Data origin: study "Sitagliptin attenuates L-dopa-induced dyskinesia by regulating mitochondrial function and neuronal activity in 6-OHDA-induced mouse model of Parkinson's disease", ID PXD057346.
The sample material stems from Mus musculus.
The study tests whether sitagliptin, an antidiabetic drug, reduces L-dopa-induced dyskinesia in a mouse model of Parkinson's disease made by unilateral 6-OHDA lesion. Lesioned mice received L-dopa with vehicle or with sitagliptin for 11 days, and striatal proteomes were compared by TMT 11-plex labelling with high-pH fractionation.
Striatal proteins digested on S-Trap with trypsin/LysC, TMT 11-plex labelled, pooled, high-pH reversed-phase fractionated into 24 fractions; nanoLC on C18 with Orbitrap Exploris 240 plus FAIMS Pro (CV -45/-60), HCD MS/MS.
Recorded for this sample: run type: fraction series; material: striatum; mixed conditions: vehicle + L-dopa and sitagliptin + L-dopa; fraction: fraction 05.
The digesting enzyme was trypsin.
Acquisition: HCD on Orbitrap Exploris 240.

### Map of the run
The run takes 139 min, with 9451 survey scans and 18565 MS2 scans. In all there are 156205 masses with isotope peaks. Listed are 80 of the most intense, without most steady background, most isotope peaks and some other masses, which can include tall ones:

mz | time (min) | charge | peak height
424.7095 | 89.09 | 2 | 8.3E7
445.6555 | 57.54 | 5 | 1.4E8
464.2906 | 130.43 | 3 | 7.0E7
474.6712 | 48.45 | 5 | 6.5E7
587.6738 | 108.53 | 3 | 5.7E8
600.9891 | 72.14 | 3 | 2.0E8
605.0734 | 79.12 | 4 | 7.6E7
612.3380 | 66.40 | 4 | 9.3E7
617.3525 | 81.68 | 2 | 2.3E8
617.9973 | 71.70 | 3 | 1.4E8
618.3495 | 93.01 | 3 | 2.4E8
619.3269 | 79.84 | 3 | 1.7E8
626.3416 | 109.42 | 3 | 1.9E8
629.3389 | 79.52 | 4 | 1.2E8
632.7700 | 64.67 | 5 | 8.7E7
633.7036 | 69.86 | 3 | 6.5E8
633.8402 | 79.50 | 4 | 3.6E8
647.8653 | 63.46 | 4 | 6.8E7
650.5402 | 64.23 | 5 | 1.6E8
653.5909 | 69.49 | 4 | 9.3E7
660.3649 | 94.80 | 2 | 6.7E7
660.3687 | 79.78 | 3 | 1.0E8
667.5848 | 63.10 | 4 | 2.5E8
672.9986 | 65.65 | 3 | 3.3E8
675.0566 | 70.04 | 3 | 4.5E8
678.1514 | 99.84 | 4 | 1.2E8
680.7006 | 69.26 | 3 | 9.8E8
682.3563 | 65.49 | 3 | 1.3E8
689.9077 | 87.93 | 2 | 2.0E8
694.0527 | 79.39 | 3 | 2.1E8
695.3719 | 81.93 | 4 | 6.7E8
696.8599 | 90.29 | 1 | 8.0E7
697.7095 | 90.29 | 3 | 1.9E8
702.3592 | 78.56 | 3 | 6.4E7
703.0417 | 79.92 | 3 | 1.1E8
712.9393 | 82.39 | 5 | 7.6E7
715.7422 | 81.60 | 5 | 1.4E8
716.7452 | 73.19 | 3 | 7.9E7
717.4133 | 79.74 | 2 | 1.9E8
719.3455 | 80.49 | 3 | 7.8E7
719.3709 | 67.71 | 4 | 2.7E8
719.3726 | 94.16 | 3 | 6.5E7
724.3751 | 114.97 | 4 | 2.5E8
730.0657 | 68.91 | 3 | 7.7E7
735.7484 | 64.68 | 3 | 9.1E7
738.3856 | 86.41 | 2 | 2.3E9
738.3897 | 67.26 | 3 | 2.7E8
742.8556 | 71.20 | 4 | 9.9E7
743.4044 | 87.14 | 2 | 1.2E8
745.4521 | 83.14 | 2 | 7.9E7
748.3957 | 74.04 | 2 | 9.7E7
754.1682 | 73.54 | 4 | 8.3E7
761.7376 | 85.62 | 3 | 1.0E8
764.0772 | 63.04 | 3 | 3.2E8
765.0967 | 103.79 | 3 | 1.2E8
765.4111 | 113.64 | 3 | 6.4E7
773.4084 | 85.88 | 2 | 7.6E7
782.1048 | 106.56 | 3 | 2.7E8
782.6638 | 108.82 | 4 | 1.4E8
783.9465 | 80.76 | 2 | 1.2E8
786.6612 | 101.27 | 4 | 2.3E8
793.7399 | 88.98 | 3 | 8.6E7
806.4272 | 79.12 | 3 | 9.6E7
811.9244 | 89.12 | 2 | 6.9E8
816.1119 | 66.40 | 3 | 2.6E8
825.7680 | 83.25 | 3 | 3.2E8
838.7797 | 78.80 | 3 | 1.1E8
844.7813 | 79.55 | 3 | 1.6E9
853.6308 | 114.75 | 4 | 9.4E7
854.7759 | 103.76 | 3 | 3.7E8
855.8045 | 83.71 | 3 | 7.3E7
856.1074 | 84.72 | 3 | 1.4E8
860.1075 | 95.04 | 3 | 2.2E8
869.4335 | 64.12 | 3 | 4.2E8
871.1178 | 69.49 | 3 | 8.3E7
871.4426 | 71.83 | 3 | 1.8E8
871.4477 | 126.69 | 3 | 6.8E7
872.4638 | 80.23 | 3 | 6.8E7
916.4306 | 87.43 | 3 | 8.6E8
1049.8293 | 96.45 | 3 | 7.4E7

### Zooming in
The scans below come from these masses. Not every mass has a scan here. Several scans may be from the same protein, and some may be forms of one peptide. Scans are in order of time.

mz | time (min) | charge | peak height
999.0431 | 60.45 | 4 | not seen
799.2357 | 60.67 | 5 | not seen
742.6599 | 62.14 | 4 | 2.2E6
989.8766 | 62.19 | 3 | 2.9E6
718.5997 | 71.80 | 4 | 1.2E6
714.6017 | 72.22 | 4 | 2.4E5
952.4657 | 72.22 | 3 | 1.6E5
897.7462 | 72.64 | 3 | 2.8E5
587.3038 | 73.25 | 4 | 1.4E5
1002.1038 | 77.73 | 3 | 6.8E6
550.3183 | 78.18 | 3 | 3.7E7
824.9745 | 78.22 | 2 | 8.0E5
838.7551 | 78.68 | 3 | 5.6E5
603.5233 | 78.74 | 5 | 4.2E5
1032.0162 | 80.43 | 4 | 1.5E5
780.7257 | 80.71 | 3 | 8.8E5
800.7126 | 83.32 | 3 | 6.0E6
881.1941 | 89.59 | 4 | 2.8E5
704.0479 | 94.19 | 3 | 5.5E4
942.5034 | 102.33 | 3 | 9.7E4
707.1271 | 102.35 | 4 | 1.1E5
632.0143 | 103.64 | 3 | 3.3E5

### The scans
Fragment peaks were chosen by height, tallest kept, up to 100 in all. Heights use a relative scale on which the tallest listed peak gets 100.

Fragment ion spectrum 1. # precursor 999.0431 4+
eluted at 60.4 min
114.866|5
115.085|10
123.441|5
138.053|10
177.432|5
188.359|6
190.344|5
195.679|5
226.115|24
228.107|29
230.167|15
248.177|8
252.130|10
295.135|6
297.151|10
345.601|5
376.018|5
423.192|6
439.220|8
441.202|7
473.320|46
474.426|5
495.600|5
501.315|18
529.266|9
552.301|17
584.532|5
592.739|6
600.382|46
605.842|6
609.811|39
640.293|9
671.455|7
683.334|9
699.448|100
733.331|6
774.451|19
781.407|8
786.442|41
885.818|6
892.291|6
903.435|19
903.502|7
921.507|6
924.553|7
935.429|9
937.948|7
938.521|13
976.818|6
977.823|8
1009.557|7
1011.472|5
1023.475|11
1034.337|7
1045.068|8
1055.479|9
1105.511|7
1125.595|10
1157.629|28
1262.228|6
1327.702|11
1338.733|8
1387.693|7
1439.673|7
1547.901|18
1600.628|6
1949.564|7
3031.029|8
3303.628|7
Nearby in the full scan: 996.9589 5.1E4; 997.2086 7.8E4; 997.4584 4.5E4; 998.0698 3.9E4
Putative peptide: [TMT6plex]-TAVVVPQSQAQPATAPQAAAAQEPGIQAPVRQQPK[TMT6plex] picked at isotope +1, 0.90
Source protein: a variant or close relative of AP2-associated protein kinase 1 (Aak1, Q3UHJ0)
Labelled peaks:
  230.167 tag ion
  297.151 int AQP
  439.220 int PQAAA
  441.202 int PQSQ
  473.320 y2
  501.315 b3
  600.382 b4
  640.293 int PQSQAQ
  671.455 a5
  699.448 b5
  774.451 y12 2+
  924.553 b7
  938.521 y15 2+
  1009.557 y17 2+
  1045.068 y18 2+
  1157.629 y20 2+
  1327.702 y24 2+
  1338.733 b11
  1547.901 y12

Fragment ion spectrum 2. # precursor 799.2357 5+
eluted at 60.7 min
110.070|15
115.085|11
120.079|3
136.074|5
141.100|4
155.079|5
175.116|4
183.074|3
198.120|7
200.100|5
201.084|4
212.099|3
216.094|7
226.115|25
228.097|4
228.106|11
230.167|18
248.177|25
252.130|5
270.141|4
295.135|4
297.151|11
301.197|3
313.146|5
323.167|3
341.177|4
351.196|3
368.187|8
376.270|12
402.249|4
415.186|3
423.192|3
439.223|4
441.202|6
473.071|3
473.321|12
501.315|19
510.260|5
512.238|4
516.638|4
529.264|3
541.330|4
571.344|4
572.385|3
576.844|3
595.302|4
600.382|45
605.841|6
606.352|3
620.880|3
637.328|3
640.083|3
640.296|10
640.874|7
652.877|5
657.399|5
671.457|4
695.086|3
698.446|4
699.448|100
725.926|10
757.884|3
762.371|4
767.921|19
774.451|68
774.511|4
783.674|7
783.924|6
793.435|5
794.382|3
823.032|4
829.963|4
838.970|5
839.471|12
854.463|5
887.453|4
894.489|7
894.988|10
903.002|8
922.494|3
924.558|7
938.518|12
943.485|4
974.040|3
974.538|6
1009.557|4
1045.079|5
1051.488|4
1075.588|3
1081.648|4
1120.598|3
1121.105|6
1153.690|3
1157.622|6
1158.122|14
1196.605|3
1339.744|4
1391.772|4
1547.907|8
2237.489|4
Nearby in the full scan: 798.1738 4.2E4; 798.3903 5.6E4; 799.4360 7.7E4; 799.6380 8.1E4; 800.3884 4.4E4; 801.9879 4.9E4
Putative peptide: [TMT6plex]-TAVVVPQSQAQPATAPQAAAAQEPGIQAPVRQQPK[TMT6plex], 0.99
Source protein: a variant or close relative of AP2-associated protein kinase 1 (Aak1, Q3UHJ0)
Labelled peaks:
  155.079 int PG
  198.120 int PQ-CO
  200.100 int QA
  216.094 int QS
  226.115 int PQ
  230.167 tag ion
  252.130 int PAT-H2O
  270.141 int PAT
  295.135 int PQS-H2O
  297.151 int AQP
  313.146 int PQS
  341.177 int PATA
  368.187 int AQPA
  376.270 y1
  402.249 b2
  415.186 int QSQA
  439.223 int PQAAA
  441.202 int PQSQ
  473.321 y2
  501.315 b3
  510.260 int PQAAAA
  512.238 int PQSQA
  516.638 y12 3+
  541.330 y7 2+
  572.385 a4
  576.844 y8 2+
  600.382 b4
  640.296 int PQSQAQ
  640.874 y9 2+
  671.457 a5
  699.448 b5
  725.926 y11 2+
  774.451 y12 2+
  829.963 y13-H2O 2+
  838.970 y13 2+
  894.489 y14-NH3 2+
  894.988 y14-NH3 2+ iso1
  903.002 y14 2+
  924.558 b7
  938.518 y15 2+
  974.040 y16 2+
  974.538 y16 2+ iso1
  1009.557 y17 2+
  1045.079 y18 2+
  1081.648 y7
  1157.622 y20 2+
  1158.122 y20 2+ iso1
  1547.907 y12

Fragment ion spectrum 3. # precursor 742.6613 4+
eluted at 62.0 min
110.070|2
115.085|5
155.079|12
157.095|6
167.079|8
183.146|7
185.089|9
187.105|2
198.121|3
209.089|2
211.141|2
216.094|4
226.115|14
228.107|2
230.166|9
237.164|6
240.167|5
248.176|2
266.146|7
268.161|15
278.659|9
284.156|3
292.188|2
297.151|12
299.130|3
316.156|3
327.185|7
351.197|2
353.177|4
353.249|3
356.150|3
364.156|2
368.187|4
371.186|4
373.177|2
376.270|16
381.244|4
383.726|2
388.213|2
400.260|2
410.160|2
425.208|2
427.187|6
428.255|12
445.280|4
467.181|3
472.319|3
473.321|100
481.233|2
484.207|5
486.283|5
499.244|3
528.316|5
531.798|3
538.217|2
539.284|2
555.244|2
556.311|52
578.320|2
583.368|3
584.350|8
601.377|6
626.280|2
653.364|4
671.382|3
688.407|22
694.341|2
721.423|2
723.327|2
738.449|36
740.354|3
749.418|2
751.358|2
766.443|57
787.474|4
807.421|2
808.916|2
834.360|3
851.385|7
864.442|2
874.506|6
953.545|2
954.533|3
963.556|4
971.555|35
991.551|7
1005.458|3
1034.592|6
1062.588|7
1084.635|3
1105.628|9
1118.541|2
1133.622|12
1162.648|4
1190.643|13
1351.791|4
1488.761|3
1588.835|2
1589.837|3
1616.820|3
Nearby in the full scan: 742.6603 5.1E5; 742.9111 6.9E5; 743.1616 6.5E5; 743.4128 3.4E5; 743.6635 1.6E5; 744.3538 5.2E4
Putative peptide: RATVQPLPQAAGPSNQPGLLPSVSQPK[TMT6plex], 0.99
Source protein: AP2-associated protein kinase 1 (Aak1, Q3UHJ0)
Labelled peaks:
  155.079 int GP
  157.095 int PS-CO
  167.079 int PS-H2O
  183.146 int PL-CO
  185.089 int PS
  187.105 int SV
  198.121 int QP-CO
  211.141 int PL
  216.094 int SQ
  226.115 int QP
  230.166 tag ion
  237.164 y2 2+
  266.146 int PSV-H2O
  268.161 int PGL
  278.659 b5 2+
  284.156 int PSV
  297.151 int PQA
  299.130 int PSN
  327.185 b6 2+
  356.150 int GPSN
  368.187 int PQAA
  371.186 int PSVS
  376.270 y1
  381.244 int PGLL
  383.726 b7 2+
  400.260 a4
  425.208 int PQAAG
  427.187 int PSNQ
  428.255 b4
  473.321 y2
  486.283 y7 2+
  499.244 int PSVSQ
  528.316 a5
  531.798 b10 2+
  539.284 b5-NH3
  556.311 b5
  578.320 int PLPQAA
  583.368 y3-H2O
  584.350 y3-NH3
  601.377 y3
  653.364 b6
  671.382 y4-NH3
  688.407 y4
  738.449 a7
  749.418 b7-NH3
  766.443 b7
  787.474 y5
  808.916 b16 2+
  874.506 y6
  953.545 y7-H2O
  954.533 y7-NH3
  963.556 a9
  971.555 y7
  991.551 b9
  1034.592 a10
  1062.588 b10
  1084.635 y8
  1105.628 a11
  1133.622 b11
  1162.648 a12
  1190.643 b12
  1351.791 y11
  1488.761 b15
  1588.835 a16
  1589.837 a16 iso1
  1616.820 b16

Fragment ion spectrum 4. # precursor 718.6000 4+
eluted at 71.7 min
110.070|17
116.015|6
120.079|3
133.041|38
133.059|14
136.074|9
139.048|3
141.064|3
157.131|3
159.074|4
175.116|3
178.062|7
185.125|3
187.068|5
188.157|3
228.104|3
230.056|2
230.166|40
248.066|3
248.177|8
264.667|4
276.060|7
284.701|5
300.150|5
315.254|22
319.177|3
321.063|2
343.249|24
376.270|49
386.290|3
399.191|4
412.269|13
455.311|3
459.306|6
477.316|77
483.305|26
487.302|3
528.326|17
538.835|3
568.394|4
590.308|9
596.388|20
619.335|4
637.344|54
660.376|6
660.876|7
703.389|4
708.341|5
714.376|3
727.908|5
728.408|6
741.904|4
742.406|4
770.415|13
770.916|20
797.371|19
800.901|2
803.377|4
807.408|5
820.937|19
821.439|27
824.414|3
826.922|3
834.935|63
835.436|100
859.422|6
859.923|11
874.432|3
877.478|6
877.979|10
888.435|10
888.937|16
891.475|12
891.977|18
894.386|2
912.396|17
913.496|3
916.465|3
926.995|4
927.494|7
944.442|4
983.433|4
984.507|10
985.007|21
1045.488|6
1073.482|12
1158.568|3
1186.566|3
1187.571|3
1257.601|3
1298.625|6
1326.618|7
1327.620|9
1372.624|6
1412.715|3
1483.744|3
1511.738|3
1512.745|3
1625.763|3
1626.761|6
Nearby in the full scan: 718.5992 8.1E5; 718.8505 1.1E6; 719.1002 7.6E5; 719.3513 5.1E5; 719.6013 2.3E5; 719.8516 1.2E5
Putative peptide: unidentified

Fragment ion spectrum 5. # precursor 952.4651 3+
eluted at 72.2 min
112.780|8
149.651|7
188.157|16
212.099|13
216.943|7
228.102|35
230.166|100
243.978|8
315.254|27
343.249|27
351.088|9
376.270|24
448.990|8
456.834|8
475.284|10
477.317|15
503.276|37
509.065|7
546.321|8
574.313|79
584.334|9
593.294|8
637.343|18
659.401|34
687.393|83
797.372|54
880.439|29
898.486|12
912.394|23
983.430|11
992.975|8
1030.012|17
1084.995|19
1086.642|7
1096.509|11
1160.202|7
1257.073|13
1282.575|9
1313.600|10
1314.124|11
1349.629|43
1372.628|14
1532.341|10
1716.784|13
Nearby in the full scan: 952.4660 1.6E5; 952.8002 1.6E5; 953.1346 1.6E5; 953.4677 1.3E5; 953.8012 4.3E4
Putative peptide: [TMT6plex]-LC[Carbamidomethyl]AIPNLRENYGELADC[Carbamidomethyl]C[Carbamidomethyl]TK[TMT6plex], 0.99
Source protein: Albumin (Alb, P07724)
Labelled peaks:
  212.099 int PN
  230.166 tag ion
  315.254 a1
  343.249 b1
  376.270 y1
  475.284 a2
  477.317 y2
  503.276 b2
  546.321 a3
  574.313 b3
  584.334 b8 2+
  637.343 y3
  659.401 a4
  687.393 b4
  797.372 y4
  880.439 b13 2+
  898.486 b6
  912.394 y5
  983.430 y6
  1030.012 b16 2+
  1084.995 y16 2+
  1096.509 y7
  1257.073 y19 2+
  1282.575 y9

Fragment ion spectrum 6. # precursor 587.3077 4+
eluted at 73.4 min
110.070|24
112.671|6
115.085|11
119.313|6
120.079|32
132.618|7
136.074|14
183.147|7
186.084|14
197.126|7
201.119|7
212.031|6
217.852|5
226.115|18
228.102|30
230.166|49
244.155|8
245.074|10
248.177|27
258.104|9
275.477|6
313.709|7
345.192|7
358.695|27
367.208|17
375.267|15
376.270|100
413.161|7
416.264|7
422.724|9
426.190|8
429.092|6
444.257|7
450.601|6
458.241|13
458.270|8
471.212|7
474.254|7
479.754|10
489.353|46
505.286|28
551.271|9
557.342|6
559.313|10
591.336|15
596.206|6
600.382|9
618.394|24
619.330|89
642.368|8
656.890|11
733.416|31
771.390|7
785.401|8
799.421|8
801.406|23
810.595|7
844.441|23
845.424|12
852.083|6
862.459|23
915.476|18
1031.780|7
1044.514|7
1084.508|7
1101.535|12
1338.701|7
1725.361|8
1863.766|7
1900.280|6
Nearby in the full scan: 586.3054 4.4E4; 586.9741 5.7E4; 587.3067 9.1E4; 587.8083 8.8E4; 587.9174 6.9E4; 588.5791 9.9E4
Putative peptide: [TMT6plex]-FQNPQAEGVNAVEDEIK[TMT6plex], 0.99
Source protein: AP2-associated protein kinase 1 (Aak1, Q3UHJ0)
Labelled peaks:
  120.079 imm. F
  186.084 int NA
  226.115 int PQ
  230.166 tag ion
  245.074 int ED
  258.104 int AEG
  376.270 y1
  422.724 y5-H2O 2+
  426.190 int PQAE
  489.353 y2
  505.286 b2
  591.336 a3
  600.382 y3-H2O
  618.394 y3
  619.330 b3
  733.416 y4
  844.441 b5
  862.459 y5
  915.476 b6
  1044.514 b7
  1084.508 b8-NH3
  1101.535 b8

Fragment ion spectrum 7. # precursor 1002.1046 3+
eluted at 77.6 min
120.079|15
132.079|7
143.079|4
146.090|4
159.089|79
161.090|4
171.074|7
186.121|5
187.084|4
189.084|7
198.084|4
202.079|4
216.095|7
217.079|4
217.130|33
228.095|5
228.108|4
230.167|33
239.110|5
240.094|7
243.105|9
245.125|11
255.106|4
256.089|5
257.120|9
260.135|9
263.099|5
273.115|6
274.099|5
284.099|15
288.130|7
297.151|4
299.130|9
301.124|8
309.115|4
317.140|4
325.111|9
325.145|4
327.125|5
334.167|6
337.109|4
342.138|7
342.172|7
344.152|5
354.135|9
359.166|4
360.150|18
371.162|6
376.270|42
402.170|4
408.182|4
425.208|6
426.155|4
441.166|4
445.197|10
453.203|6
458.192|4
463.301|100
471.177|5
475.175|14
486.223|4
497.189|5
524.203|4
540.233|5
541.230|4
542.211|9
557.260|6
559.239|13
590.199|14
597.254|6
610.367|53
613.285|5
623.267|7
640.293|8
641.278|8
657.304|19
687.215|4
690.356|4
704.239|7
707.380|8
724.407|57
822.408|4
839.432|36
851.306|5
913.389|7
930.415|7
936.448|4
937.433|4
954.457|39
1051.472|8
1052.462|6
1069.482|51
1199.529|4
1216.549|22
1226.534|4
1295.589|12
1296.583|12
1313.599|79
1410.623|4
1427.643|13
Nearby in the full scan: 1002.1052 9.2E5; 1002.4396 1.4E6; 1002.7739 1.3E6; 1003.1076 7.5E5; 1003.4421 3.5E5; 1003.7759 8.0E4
Putative peptide: TSQQNVSNASEGSTWNPFDDDNFSK[TMT6plex], 0.99
Source protein: AP2-associated protein kinase 1 (Aak1, Q3UHJ0)
Labelled peaks:
  120.079 imm. F
  159.089 imm. W
  161.090 a2
  171.074 b2-H2O
  189.084 b2
  198.084 int SQ-H2O
  202.079 int SN
  216.095 int SQ
  217.079 int SE
  217.130 int PF-CO
  230.167 tag ion
  243.105 int QN
  245.125 int PF
  255.106 int SNA-H2O
  256.089 int SEG-H2O
  257.120 int QQ
  260.135 int TW-CO
  263.099 int FD
  273.115 int SNA
  274.099 int SEG
  288.130 int TW
  299.130 b3-H2O
  301.124 int WN
  317.140 b3
  342.172 int QNV
  344.152 int SQQ
  359.166 int NPF
  360.150 int PFD
  371.162 int QQN
  376.270 y1
  402.170 int TWN
  445.197 b4
  458.192 int SQQN
  463.301 y2
  475.175 int PFDD
  541.230 b5-H2O
  542.211 b5-NH3
  559.239 b5
  590.199 int PFDDD
  610.367 y3
  640.293 b6-H2O
  641.278 b6-NH3
  657.304 y9 2+
  704.239 int PFDDDN
  707.380 y4-NH3
  724.407 y4
  822.408 y5-NH3
  839.432 y5
  913.389 b9-NH3
  930.415 b9
  936.448 y6-H2O
  937.433 y6-NH3
  954.457 y6
  1051.472 y7-H2O
  1052.462 y7-NH3
  1069.482 y7
  1199.529 y8-NH3
  1216.549 y8
  1295.589 y9-H2O
  1296.583 y9-NH3
  1313.599 y9
  1410.623 y10-NH3
  1427.643 y10

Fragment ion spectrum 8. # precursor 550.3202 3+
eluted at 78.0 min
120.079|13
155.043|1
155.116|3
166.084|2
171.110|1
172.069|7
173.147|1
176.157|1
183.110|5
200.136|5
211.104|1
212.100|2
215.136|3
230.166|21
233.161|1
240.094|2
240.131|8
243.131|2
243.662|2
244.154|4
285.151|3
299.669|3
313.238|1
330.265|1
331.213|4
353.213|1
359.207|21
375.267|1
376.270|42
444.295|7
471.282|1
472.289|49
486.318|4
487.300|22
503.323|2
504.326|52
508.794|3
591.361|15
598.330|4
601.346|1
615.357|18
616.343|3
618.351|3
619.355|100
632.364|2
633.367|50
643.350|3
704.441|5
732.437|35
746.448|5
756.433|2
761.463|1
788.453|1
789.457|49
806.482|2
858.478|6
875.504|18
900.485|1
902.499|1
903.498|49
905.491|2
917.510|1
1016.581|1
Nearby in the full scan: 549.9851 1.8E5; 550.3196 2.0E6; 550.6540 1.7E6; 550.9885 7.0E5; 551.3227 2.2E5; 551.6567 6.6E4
Putative peptide: [TMT6plex]-ELFLGNIEQK[TMT6plex], 0.99
Source protein: Complex I assembly factor ACAD9, mitochondrial (Acad9, Q8JZN5)
Labelled peaks:
  120.079 imm. F
  171.110 int LG
  172.069 int GN
  215.136 int IE-CO
  230.166 tag ion
  243.131 int IE
  244.154 y2-NH3 2+
  285.151 int LGN
  331.213 a1
  359.207 b1
  376.270 y1
  444.295 a2
  472.289 b2
  486.318 y2-H2O
  487.300 y2-NH3
  504.326 y2
  591.361 a3
  601.346 b3-H2O
  615.357 y3-H2O
  616.343 y3-NH3
  619.355 b3
  633.367 y3
  704.441 a4
  732.437 b4
  746.448 y4
  761.463 a5
  789.457 b5
  875.504 a6
  900.485 y6-NH3
  903.498 b6
  917.510 y6
  1016.581 b7

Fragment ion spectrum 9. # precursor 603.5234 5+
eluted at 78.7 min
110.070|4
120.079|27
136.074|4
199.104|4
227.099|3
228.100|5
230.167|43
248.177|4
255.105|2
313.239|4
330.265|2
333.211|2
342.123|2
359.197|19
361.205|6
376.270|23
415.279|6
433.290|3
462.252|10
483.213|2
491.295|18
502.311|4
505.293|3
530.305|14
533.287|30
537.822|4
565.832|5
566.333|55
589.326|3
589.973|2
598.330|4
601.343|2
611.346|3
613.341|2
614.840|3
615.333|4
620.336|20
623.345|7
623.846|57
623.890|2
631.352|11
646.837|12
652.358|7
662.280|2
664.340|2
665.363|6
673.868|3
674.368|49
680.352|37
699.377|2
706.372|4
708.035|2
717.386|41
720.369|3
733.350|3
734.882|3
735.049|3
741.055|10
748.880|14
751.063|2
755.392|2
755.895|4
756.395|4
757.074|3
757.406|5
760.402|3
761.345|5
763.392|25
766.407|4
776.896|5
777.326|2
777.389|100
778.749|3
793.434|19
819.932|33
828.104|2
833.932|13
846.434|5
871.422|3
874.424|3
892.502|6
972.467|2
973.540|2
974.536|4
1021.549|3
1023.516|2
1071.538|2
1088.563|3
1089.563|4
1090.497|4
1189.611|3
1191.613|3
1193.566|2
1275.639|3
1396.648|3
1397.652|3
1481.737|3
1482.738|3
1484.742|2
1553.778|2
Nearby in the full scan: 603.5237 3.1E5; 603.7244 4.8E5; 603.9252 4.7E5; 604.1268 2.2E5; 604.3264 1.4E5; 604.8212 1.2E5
Putative peptide: [TMT6plex]-MTAFIVERDFGGITN[Deamidated]GK[TMT6plex]PEDK[TMT6plex], 0.98
Source protein: Complex I assembly factor ACAD9, mitochondrial (Acad9, Q8JZN5)
Labelled peaks:
  120.079 imm. F
  199.104 int PE-CO
  227.099 int PE
  230.167 tag ion
  333.211 a1
  342.123 int PED
  359.197 y4 2+
  361.205 b1
  376.270 y1
  415.279 int GK[TMT6plex]
  462.252 b2
  491.295 y2
  505.293 a3
  530.305 int N[Deamidated]GK[TMT6plex]
  533.287 b3
  537.822 y5 2+
  566.333 y6 2+
  589.326 b8 2+
  614.840 y7-H2O 2+
  615.333 y7-NH3 2+
  620.336 y3
  623.846 y7 2+
  631.352 int TN[Deamidated]GK[TMT6plex]
  646.837 b9 2+
  652.358 a4
  665.363 y8-H2O 2+
  674.368 y8 2+
  680.352 b4
  699.377 y4-H2O
  708.035 y15 3+
  717.386 y4
  720.369 b10 2+
  741.055 y16 3+
  748.880 b11 2+
  766.407 b17 3+
  777.389 b12 2+
  778.749 y17 3+
  793.434 b5
  833.932 b13 2+
  892.502 b6
  1021.549 b7
  1275.639 b9-NH3
  1553.778 b12

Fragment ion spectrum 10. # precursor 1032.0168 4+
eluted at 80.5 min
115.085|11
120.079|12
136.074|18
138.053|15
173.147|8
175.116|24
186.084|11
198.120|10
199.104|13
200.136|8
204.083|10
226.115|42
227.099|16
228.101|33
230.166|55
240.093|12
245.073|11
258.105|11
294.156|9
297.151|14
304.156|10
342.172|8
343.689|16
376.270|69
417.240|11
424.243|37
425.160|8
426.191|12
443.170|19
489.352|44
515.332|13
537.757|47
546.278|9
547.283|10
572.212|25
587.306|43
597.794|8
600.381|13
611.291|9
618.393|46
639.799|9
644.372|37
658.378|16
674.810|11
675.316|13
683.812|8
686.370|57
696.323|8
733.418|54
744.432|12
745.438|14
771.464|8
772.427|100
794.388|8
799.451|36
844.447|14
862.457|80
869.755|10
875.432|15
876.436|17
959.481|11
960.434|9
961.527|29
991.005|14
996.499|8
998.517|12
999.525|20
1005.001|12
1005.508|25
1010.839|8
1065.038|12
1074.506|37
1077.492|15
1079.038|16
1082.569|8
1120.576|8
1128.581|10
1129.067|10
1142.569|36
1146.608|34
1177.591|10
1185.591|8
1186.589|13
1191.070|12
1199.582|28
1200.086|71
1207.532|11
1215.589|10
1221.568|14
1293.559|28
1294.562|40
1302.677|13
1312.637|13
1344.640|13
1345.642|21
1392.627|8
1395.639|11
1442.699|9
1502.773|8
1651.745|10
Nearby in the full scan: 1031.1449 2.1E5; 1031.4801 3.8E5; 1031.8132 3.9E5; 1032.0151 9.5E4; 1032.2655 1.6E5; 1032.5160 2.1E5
Against scan 6, the neutral mass is about 1778.84 Da heavier. Shared peaks include that scan's y1, y2, y3, y4 and y5.
Putative peptide: [TMT6plex]-GHYVLC[Carbamidomethyl]DFGSATNK[TMT6plex]FQNPQAEGVNAVEDEIK[TMT6plex], 0.99
Source protein: AP2-associated protein kinase 1 (Aak1, Q3UHJ0)
Labelled peaks:
  120.079 imm. F
  136.074 imm. Y
  186.084 int NA
  198.120 int PQ-CO
  226.115 int PQ
  230.166 tag ion
  240.093 int AEG-H2O
  245.073 int ED
  258.105 int AEG
  294.156 b3 2+
  297.151 int PQA
  342.172 int GVNA
  343.689 b4 2+
  376.270 y1
  424.243 b2
  426.191 int PQAE
  489.352 y2
  537.757 b7 2+
  587.306 b3
  600.381 y3-H2O
  611.291 b8 2+
  618.393 y3
  639.799 b9 2+
  658.378 a4
  686.370 b4
  733.418 y4
  771.464 a5
  799.451 b5
  844.447 y5-H2O
  862.457 y5
  959.481 b6
  961.527 y6
  996.499 b14-NH3 2+
  1005.001 b14 2+
  1005.508 b14 2+ iso1
  1074.506 b7
  1128.581 y8-H2O
  1142.569 b16 2+
  1146.608 y8
  1191.070 b17-NH3 2+
  1199.582 b17 2+
  1200.086 b17 2+ iso1
  1221.568 b8
  1302.677 y10
  1502.773 y12
  1651.745 b13

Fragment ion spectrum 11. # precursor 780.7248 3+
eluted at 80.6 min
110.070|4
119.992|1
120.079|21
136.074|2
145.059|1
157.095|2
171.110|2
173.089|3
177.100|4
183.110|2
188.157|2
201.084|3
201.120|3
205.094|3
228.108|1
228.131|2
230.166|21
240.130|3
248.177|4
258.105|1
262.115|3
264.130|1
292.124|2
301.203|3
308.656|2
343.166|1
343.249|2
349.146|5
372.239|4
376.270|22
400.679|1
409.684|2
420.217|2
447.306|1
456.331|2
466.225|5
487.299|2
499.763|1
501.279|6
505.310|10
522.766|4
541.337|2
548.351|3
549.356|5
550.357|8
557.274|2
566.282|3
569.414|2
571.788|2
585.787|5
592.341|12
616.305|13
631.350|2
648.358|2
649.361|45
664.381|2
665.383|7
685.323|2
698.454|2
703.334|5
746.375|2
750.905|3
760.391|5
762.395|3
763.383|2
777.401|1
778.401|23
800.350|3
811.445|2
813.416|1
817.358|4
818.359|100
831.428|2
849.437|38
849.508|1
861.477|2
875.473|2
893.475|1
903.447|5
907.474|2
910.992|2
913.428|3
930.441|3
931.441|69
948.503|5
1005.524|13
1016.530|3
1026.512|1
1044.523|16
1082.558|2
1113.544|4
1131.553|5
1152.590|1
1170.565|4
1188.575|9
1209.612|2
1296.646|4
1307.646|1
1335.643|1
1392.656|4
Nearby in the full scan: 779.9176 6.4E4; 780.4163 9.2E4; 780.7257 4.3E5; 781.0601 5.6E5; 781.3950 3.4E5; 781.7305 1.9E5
Putative peptide: [TMT6plex]-AAEDSN[Deamidated]LISGFGVAEGSEK[TMT6plex], 0.99
Source protein: AP2-associated protein kinase 1 (Aak1, Q3UHJ0)
Labelled peaks:
  120.079 imm. F
  145.059 int SG
  157.095 int GV
  171.110 int VA
  173.089 int AE-CO
  177.100 int GF-CO
  183.110 int IS-H2O
  201.084 int AE
  201.120 int IS
  205.094 int GF
  228.131 int GVA
  230.166 tag ion
  258.105 int AEG
  262.115 int GFG
  292.124 int SGF
  301.203 b1
  349.146 int SGFG
  372.239 b2
  376.270 y1
  487.299 y2-H2O
  501.279 b3
  505.310 y2
  592.341 y3
  616.305 b4
  631.350 y4-H2O
  649.361 y4
  685.323 b5-H2O
  703.334 b5
  760.391 y5-H2O
  778.401 y5
  800.350 b6-H2O
  818.359 b6
  831.428 y6-H2O
  849.437 y6
  903.447 a7
  913.428 b7-H2O
  931.441 b7
  948.503 y7
  1005.524 y8
  1016.530 a8
  1026.512 b8-H2O
  1044.523 b8
  1113.544 b9-H2O
  1131.553 b9
  1152.590 y9
  1170.565 b10-H2O
  1188.575 b10
  1209.612 y10
  1296.646 y11
  1307.646 a11
  1335.643 b11
  1392.656 b12

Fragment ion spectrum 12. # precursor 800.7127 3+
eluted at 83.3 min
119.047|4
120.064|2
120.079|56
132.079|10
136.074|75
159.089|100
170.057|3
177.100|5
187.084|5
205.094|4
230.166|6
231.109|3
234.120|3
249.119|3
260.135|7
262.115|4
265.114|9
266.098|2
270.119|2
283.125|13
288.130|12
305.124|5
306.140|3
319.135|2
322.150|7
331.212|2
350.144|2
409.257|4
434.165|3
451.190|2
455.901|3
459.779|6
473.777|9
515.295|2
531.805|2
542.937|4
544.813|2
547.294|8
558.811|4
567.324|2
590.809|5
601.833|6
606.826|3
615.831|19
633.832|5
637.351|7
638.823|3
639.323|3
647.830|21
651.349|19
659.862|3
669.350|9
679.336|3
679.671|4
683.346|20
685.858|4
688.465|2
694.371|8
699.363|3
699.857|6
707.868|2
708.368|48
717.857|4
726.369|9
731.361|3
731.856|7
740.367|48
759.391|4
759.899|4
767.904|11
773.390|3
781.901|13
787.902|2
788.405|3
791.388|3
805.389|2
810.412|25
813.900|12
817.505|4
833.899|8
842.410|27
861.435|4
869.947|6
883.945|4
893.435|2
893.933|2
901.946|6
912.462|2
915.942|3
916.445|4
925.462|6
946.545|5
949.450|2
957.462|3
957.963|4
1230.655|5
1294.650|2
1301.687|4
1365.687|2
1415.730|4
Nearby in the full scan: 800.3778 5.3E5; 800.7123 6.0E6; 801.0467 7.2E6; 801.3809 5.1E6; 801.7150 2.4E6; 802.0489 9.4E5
Putative peptide: [TMT6plex]-TK[TMT6plex]EEM[Oxidation]SNANFGFTWYT, 0.99
Source protein: NADH dehydrogenase [ubiquinone] 1 alpha subcomplex subunit 13 (Ndufa13, Q9ERS2)
Labelled peaks:
  120.064 y1
  120.079 imm. F
  136.074 imm. Y
  159.089 imm. W
  177.100 int FG-CO
  205.094 int FG
  230.166 tag ion
  231.109 int FT-H2O
  234.120 int NF-CO
  249.119 int FT
  260.135 int TW-CO
  262.115 int NF
  265.114 y2-H2O
  270.119 int TW-H2O
  283.125 y2
  288.130 int TW
  306.140 int GFT
  319.135 int NFG
  322.150 int WY-CO
  331.212 b1
  350.144 int WY
  409.257 b3 2+
  451.190 y3-H2O
  473.777 b4 2+
  547.294 b5 2+
  590.809 b6 2+
  638.823 b7-H2O 2+
  639.323 b7-H2O 2+ iso1
  647.830 b7 2+
  683.346 b8 2+
  688.465 b2
  731.361 b9-H2O 2+
  731.856 b9-NH3 2+
  740.367 b9 2+
  805.389 b10-NH3 2+
  813.900 b10 2+
  817.505 b3
  833.899 b11-NH3 2+
  842.410 b11 2+
  915.942 b12 2+
  916.445 b12 2+ iso1
  946.545 b4
  957.462 b13-H2O 2+
  957.963 b13-H2O 2+ iso1
  1230.655 b7-CH4SO
  1294.650 b7
  1301.687 b8-CH4SO
  1365.687 b8
  1415.730 b9-CH4SO

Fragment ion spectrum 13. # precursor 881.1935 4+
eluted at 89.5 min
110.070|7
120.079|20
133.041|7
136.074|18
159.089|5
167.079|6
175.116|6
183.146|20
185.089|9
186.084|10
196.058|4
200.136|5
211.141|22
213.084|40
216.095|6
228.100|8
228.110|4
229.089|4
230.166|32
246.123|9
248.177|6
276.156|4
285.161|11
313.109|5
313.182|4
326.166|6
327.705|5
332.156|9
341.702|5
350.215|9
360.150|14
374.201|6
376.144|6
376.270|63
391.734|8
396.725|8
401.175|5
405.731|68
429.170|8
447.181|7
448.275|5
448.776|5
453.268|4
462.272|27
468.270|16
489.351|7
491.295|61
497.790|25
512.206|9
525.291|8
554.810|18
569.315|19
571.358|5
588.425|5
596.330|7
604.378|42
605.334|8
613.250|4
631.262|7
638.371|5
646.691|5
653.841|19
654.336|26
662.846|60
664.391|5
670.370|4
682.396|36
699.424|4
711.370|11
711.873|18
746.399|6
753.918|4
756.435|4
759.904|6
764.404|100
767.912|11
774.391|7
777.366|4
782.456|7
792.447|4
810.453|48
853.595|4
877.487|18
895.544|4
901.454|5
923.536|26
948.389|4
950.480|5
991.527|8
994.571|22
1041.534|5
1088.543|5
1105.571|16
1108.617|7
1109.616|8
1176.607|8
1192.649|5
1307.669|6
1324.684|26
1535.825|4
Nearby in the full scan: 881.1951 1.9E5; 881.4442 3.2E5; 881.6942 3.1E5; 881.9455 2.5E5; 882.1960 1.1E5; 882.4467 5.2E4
Putative peptide: [TMT6plex]-THTLQLANTDPLYPDFSTTANNIC[Carbamidomethyl]IDK[TMT6plex], 0.99
Source protein: N-acetylgalactosamine kinase (Galk2, Q68FH4)
Labelled peaks:
  110.070 imm. H
  120.079 imm. F
  133.041 imm. C(cam)
  136.074 imm. Y
  183.146 int PL-CO
  185.089 int DP-CO
  186.084 int AN
  211.141 int PL
  213.084 int DP
  216.095 int NT
  229.089 int NN
  230.166 tag ion
  276.156 b3-H2O 2+
  285.161 b3 2+
  313.182 int QLA
  326.166 int DPL
  341.702 b4 2+
  360.150 int PDF
  374.201 int PLY
  376.144 int YPD
  376.270 y1
  396.725 b5-H2O 2+
  405.731 b5 2+
  447.181 int PDFS
  453.268 b6-H2O 2+
  462.272 b6 2+
  468.270 b2
  491.295 y2
  497.790 b7 2+
  554.810 b8 2+
  569.315 b3
  596.330 b9-H2O 2+
  604.378 y3
  605.334 b9 2+
  653.841 b10-H2O 2+
  654.336 b10-NH3 2+
  662.846 b10 2+
  664.391 b4-H2O
  682.396 b4
  711.370 b11 2+
  711.873 b11 2+ iso1
  746.399 y4-H2O
  764.404 y4
  767.912 b12 2+
  782.456 a5
  792.447 b5-H2O
  810.453 b5
  877.487 y5
  895.544 a6
  923.536 b6
  991.527 y6
  994.571 b7
  1088.543 y7-NH3
  1105.571 y7
  1108.617 b8
  1109.616 b8 iso1
  1176.607 y8
  1307.669 b10-NH3
  1324.684 b10

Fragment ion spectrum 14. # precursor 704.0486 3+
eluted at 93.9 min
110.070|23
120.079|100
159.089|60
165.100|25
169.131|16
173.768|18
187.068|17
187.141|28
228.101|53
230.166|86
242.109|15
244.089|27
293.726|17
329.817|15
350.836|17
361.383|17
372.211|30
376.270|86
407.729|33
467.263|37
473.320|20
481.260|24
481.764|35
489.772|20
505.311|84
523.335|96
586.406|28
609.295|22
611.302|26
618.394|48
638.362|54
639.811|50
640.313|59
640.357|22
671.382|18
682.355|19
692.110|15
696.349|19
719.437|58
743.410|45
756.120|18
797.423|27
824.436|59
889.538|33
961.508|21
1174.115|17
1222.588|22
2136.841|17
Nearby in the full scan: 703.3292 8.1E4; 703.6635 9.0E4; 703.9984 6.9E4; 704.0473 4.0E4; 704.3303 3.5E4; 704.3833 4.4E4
Putative peptide: [TMT6plex]-RELDAFMEGLTLEK[TMT6plex], 0.99
Source protein: Zinc finger with KRAB and SCAN domains 16 (Zkscan16, A2ALW2)
Labelled peaks:
  120.079 imm. F
  230.166 tag ion
  372.211 b4 2+
  376.270 y1
  407.729 b5 2+
  481.260 b6 2+
  505.311 y2
  611.302 b8 2+
  618.394 y3
  639.811 b9 2+
  640.313 b9 2+ iso1
  696.349 b10 2+
  719.437 y4
  743.410 b4
  797.423 b5-NH3
  889.538 y6
  961.508 b6

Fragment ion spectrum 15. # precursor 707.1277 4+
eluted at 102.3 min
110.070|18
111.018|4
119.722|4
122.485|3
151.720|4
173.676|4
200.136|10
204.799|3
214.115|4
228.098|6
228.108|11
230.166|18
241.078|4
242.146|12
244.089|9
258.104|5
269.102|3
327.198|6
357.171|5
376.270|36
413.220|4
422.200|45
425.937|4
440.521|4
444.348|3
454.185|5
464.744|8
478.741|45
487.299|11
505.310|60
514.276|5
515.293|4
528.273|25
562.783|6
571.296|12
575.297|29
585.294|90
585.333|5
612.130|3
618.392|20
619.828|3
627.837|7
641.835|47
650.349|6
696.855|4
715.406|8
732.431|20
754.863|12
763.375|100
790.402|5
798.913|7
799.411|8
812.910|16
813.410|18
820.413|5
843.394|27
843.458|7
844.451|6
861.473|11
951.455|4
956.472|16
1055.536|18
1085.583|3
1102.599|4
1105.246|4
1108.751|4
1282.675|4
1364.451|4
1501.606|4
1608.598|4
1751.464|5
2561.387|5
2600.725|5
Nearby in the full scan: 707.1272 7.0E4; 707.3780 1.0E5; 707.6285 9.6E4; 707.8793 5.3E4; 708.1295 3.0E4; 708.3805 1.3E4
Putative peptide: [TMT6plex]-VMDMHLVNIQDVVLQENLEK[TMT6plex], 0.99
Source protein: TBC1 domain family member 5 (Tbc1d5, Q80XQ2)
Labelled peaks:
  110.070 imm. H
  214.115 int VN
  230.166 tag ion
  242.146 int IQ
  244.089 int QD
  258.104 int QE
  269.102 int MH
  327.198 int LVN
  357.171 int IQD
  376.270 y1
  422.200 b5 2+
  478.741 b6 2+
  487.299 y2-H2O
  505.310 y2
  528.273 b7 2+
  575.297 b3
  585.294 b8 2+
  618.392 y3
  641.835 b9 2+
  696.855 b10-H2O 2+
  715.406 y4-NH3
  732.431 y4
  754.863 b11-NH3 2+
  763.375 b11 2+
  812.910 b12 2+
  813.410 b12 2+ iso1
  843.394 b5
  843.458 y5-H2O
  844.451 y5-NH3
  861.473 y5
  956.472 b6
  1055.536 b7
  1085.583 y7-NH3
  1282.675 b9

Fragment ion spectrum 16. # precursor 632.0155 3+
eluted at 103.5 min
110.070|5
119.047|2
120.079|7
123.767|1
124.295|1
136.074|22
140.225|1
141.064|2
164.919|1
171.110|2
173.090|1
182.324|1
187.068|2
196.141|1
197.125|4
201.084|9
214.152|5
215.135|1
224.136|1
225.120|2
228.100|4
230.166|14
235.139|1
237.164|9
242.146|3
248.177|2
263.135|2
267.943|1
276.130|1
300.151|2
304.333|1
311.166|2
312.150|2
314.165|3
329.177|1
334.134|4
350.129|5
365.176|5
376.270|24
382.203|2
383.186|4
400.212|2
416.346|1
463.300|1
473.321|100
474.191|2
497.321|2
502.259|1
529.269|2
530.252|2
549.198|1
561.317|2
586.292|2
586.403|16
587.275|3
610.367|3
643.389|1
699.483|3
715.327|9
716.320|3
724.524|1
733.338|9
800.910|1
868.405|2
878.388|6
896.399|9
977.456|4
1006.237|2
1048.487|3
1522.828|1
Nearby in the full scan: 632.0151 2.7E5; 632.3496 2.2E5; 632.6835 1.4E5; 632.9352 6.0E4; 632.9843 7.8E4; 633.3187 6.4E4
Putative peptide: QLSAFGEYVAEILPK[TMT6plex], 0.99
Source protein: NADH dehydrogenase [ubiquinone] iron-sulfur protein 3, mitochondrial (Ndufs3, Q9DCT2)
Labelled peaks:
  120.079 imm. F
  136.074 imm. Y
  171.110 int VA
  173.090 int AE-CO
  187.068 int GE
  201.084 int AE
  214.152 a2
  224.136 b2-H2O
  225.120 b2-NH3
  230.166 tag ion
  235.139 int YV-CO
  237.164 y2 2+
  242.146 b2
  263.135 int YV
  276.130 int AFG
  300.151 int VAE
  311.166 b3-H2O
  312.150 b3-NH3
  314.165 int AEI
  329.177 b3
  334.134 int FGE
  350.129 int GEY
  376.270 y1
  382.203 b4-H2O
  383.186 b4-NH3
  400.212 b4
  473.321 y2
  529.269 b5-H2O
  530.252 b5-NH3
  586.292 b6-H2O
  586.403 y3
  587.275 b6-NH3
  699.483 y4
  715.327 b7-H2O
  733.338 b7
  868.405 a8
  878.388 b8-H2O
  896.399 b8
  977.456 b9-H2O
  1048.487 b10-H2O

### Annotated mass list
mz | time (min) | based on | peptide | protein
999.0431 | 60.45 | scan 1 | [TMT6plex]-TAVVVPQSQAQPATAPQAAAAQEPGIQAPVRQQPK[TMT6plex] picked at isotope +1 | a variant or close relative of Aak1
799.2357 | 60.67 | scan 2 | [TMT6plex]-TAVVVPQSQAQPATAPQAAAAQEPGIQAPVRQQPK[TMT6plex] | a variant or close relative of Aak1
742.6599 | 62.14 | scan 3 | RATVQPLPQAAGPSNQPGLLPSVSQPK[TMT6plex] | Aak1
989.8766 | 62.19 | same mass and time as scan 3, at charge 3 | RATVQPLPQAAGPSNQPGLLPSVSQPK[TMT6plex] | Aak1
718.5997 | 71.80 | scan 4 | unknown | -
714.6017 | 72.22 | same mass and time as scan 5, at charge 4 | [TMT6plex]-LC[Carbamidomethyl]AIPNLRENYGELADC[Carbamidomethyl]C[Carbamidomethyl]TK[TMT6plex] | Alb
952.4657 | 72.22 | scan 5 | [TMT6plex]-LC[Carbamidomethyl]AIPNLRENYGELADC[Carbamidomethyl]C[Carbamidomethyl]TK[TMT6plex] | Alb
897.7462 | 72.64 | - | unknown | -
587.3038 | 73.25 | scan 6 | [TMT6plex]-FQNPQAEGVNAVEDEIK[TMT6plex] | Aak1
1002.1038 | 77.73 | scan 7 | TSQQNVSNASEGSTWNPFDDDNFSK[TMT6plex] | Aak1
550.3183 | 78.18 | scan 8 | [TMT6plex]-ELFLGNIEQK[TMT6plex] | Acad9
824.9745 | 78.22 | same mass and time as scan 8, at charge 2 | [TMT6plex]-ELFLGNIEQK[TMT6plex] | Acad9
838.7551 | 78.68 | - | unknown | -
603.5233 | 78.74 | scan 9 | [TMT6plex]-MTAFIVERDFGGITN[Deamidated]GK[TMT6plex]PEDK[TMT6plex] | Acad9
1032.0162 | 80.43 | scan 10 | [TMT6plex]-GHYVLC[Carbamidomethyl]DFGSATNK[TMT6plex]FQNPQAEGVNAVEDEIK[TMT6plex] | Aak1
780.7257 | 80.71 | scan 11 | [TMT6plex]-AAEDSN[Deamidated]LISGFGVAEGSEK[TMT6plex] | Aak1
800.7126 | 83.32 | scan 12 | [TMT6plex]-TK[TMT6plex]EEM[Oxidation]SNANFGFTWYT | Ndufa13
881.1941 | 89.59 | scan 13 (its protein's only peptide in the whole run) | [TMT6plex]-THTLQLANTDPLYPDFSTTANNIC[Carbamidomethyl]IDK[TMT6plex] | Galk2 (rests on one peptide)
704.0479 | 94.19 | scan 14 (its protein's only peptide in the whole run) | [TMT6plex]-RELDAFMEGLTLEK[TMT6plex] | Zkscan16 (rests on one peptide)
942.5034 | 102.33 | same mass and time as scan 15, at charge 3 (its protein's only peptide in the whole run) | [TMT6plex]-VMDMHLVNIQDVVLQENLEK[TMT6plex] | Tbc1d5 (rests on one peptide)
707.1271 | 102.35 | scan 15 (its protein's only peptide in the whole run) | [TMT6plex]-VMDMHLVNIQDVVLQENLEK[TMT6plex] | Tbc1d5 (rests on one peptide)
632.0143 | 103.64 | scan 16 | QLSAFGEYVAEILPK[TMT6plex] | Ndufs3

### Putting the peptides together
- Scans 1, 2, 3, 6, 7, 10 and 11: 6 peptides of AP2-associated protein kinase 1 (Aak1, Q3UHJ0) or of its close relatives.
- Scans 8 and 9: 2 peptides of Complex I assembly factor ACAD9, mitochondrial (Acad9, Q8JZN5). These scans cover residues 46-55 and 246-266 of its 625 residues.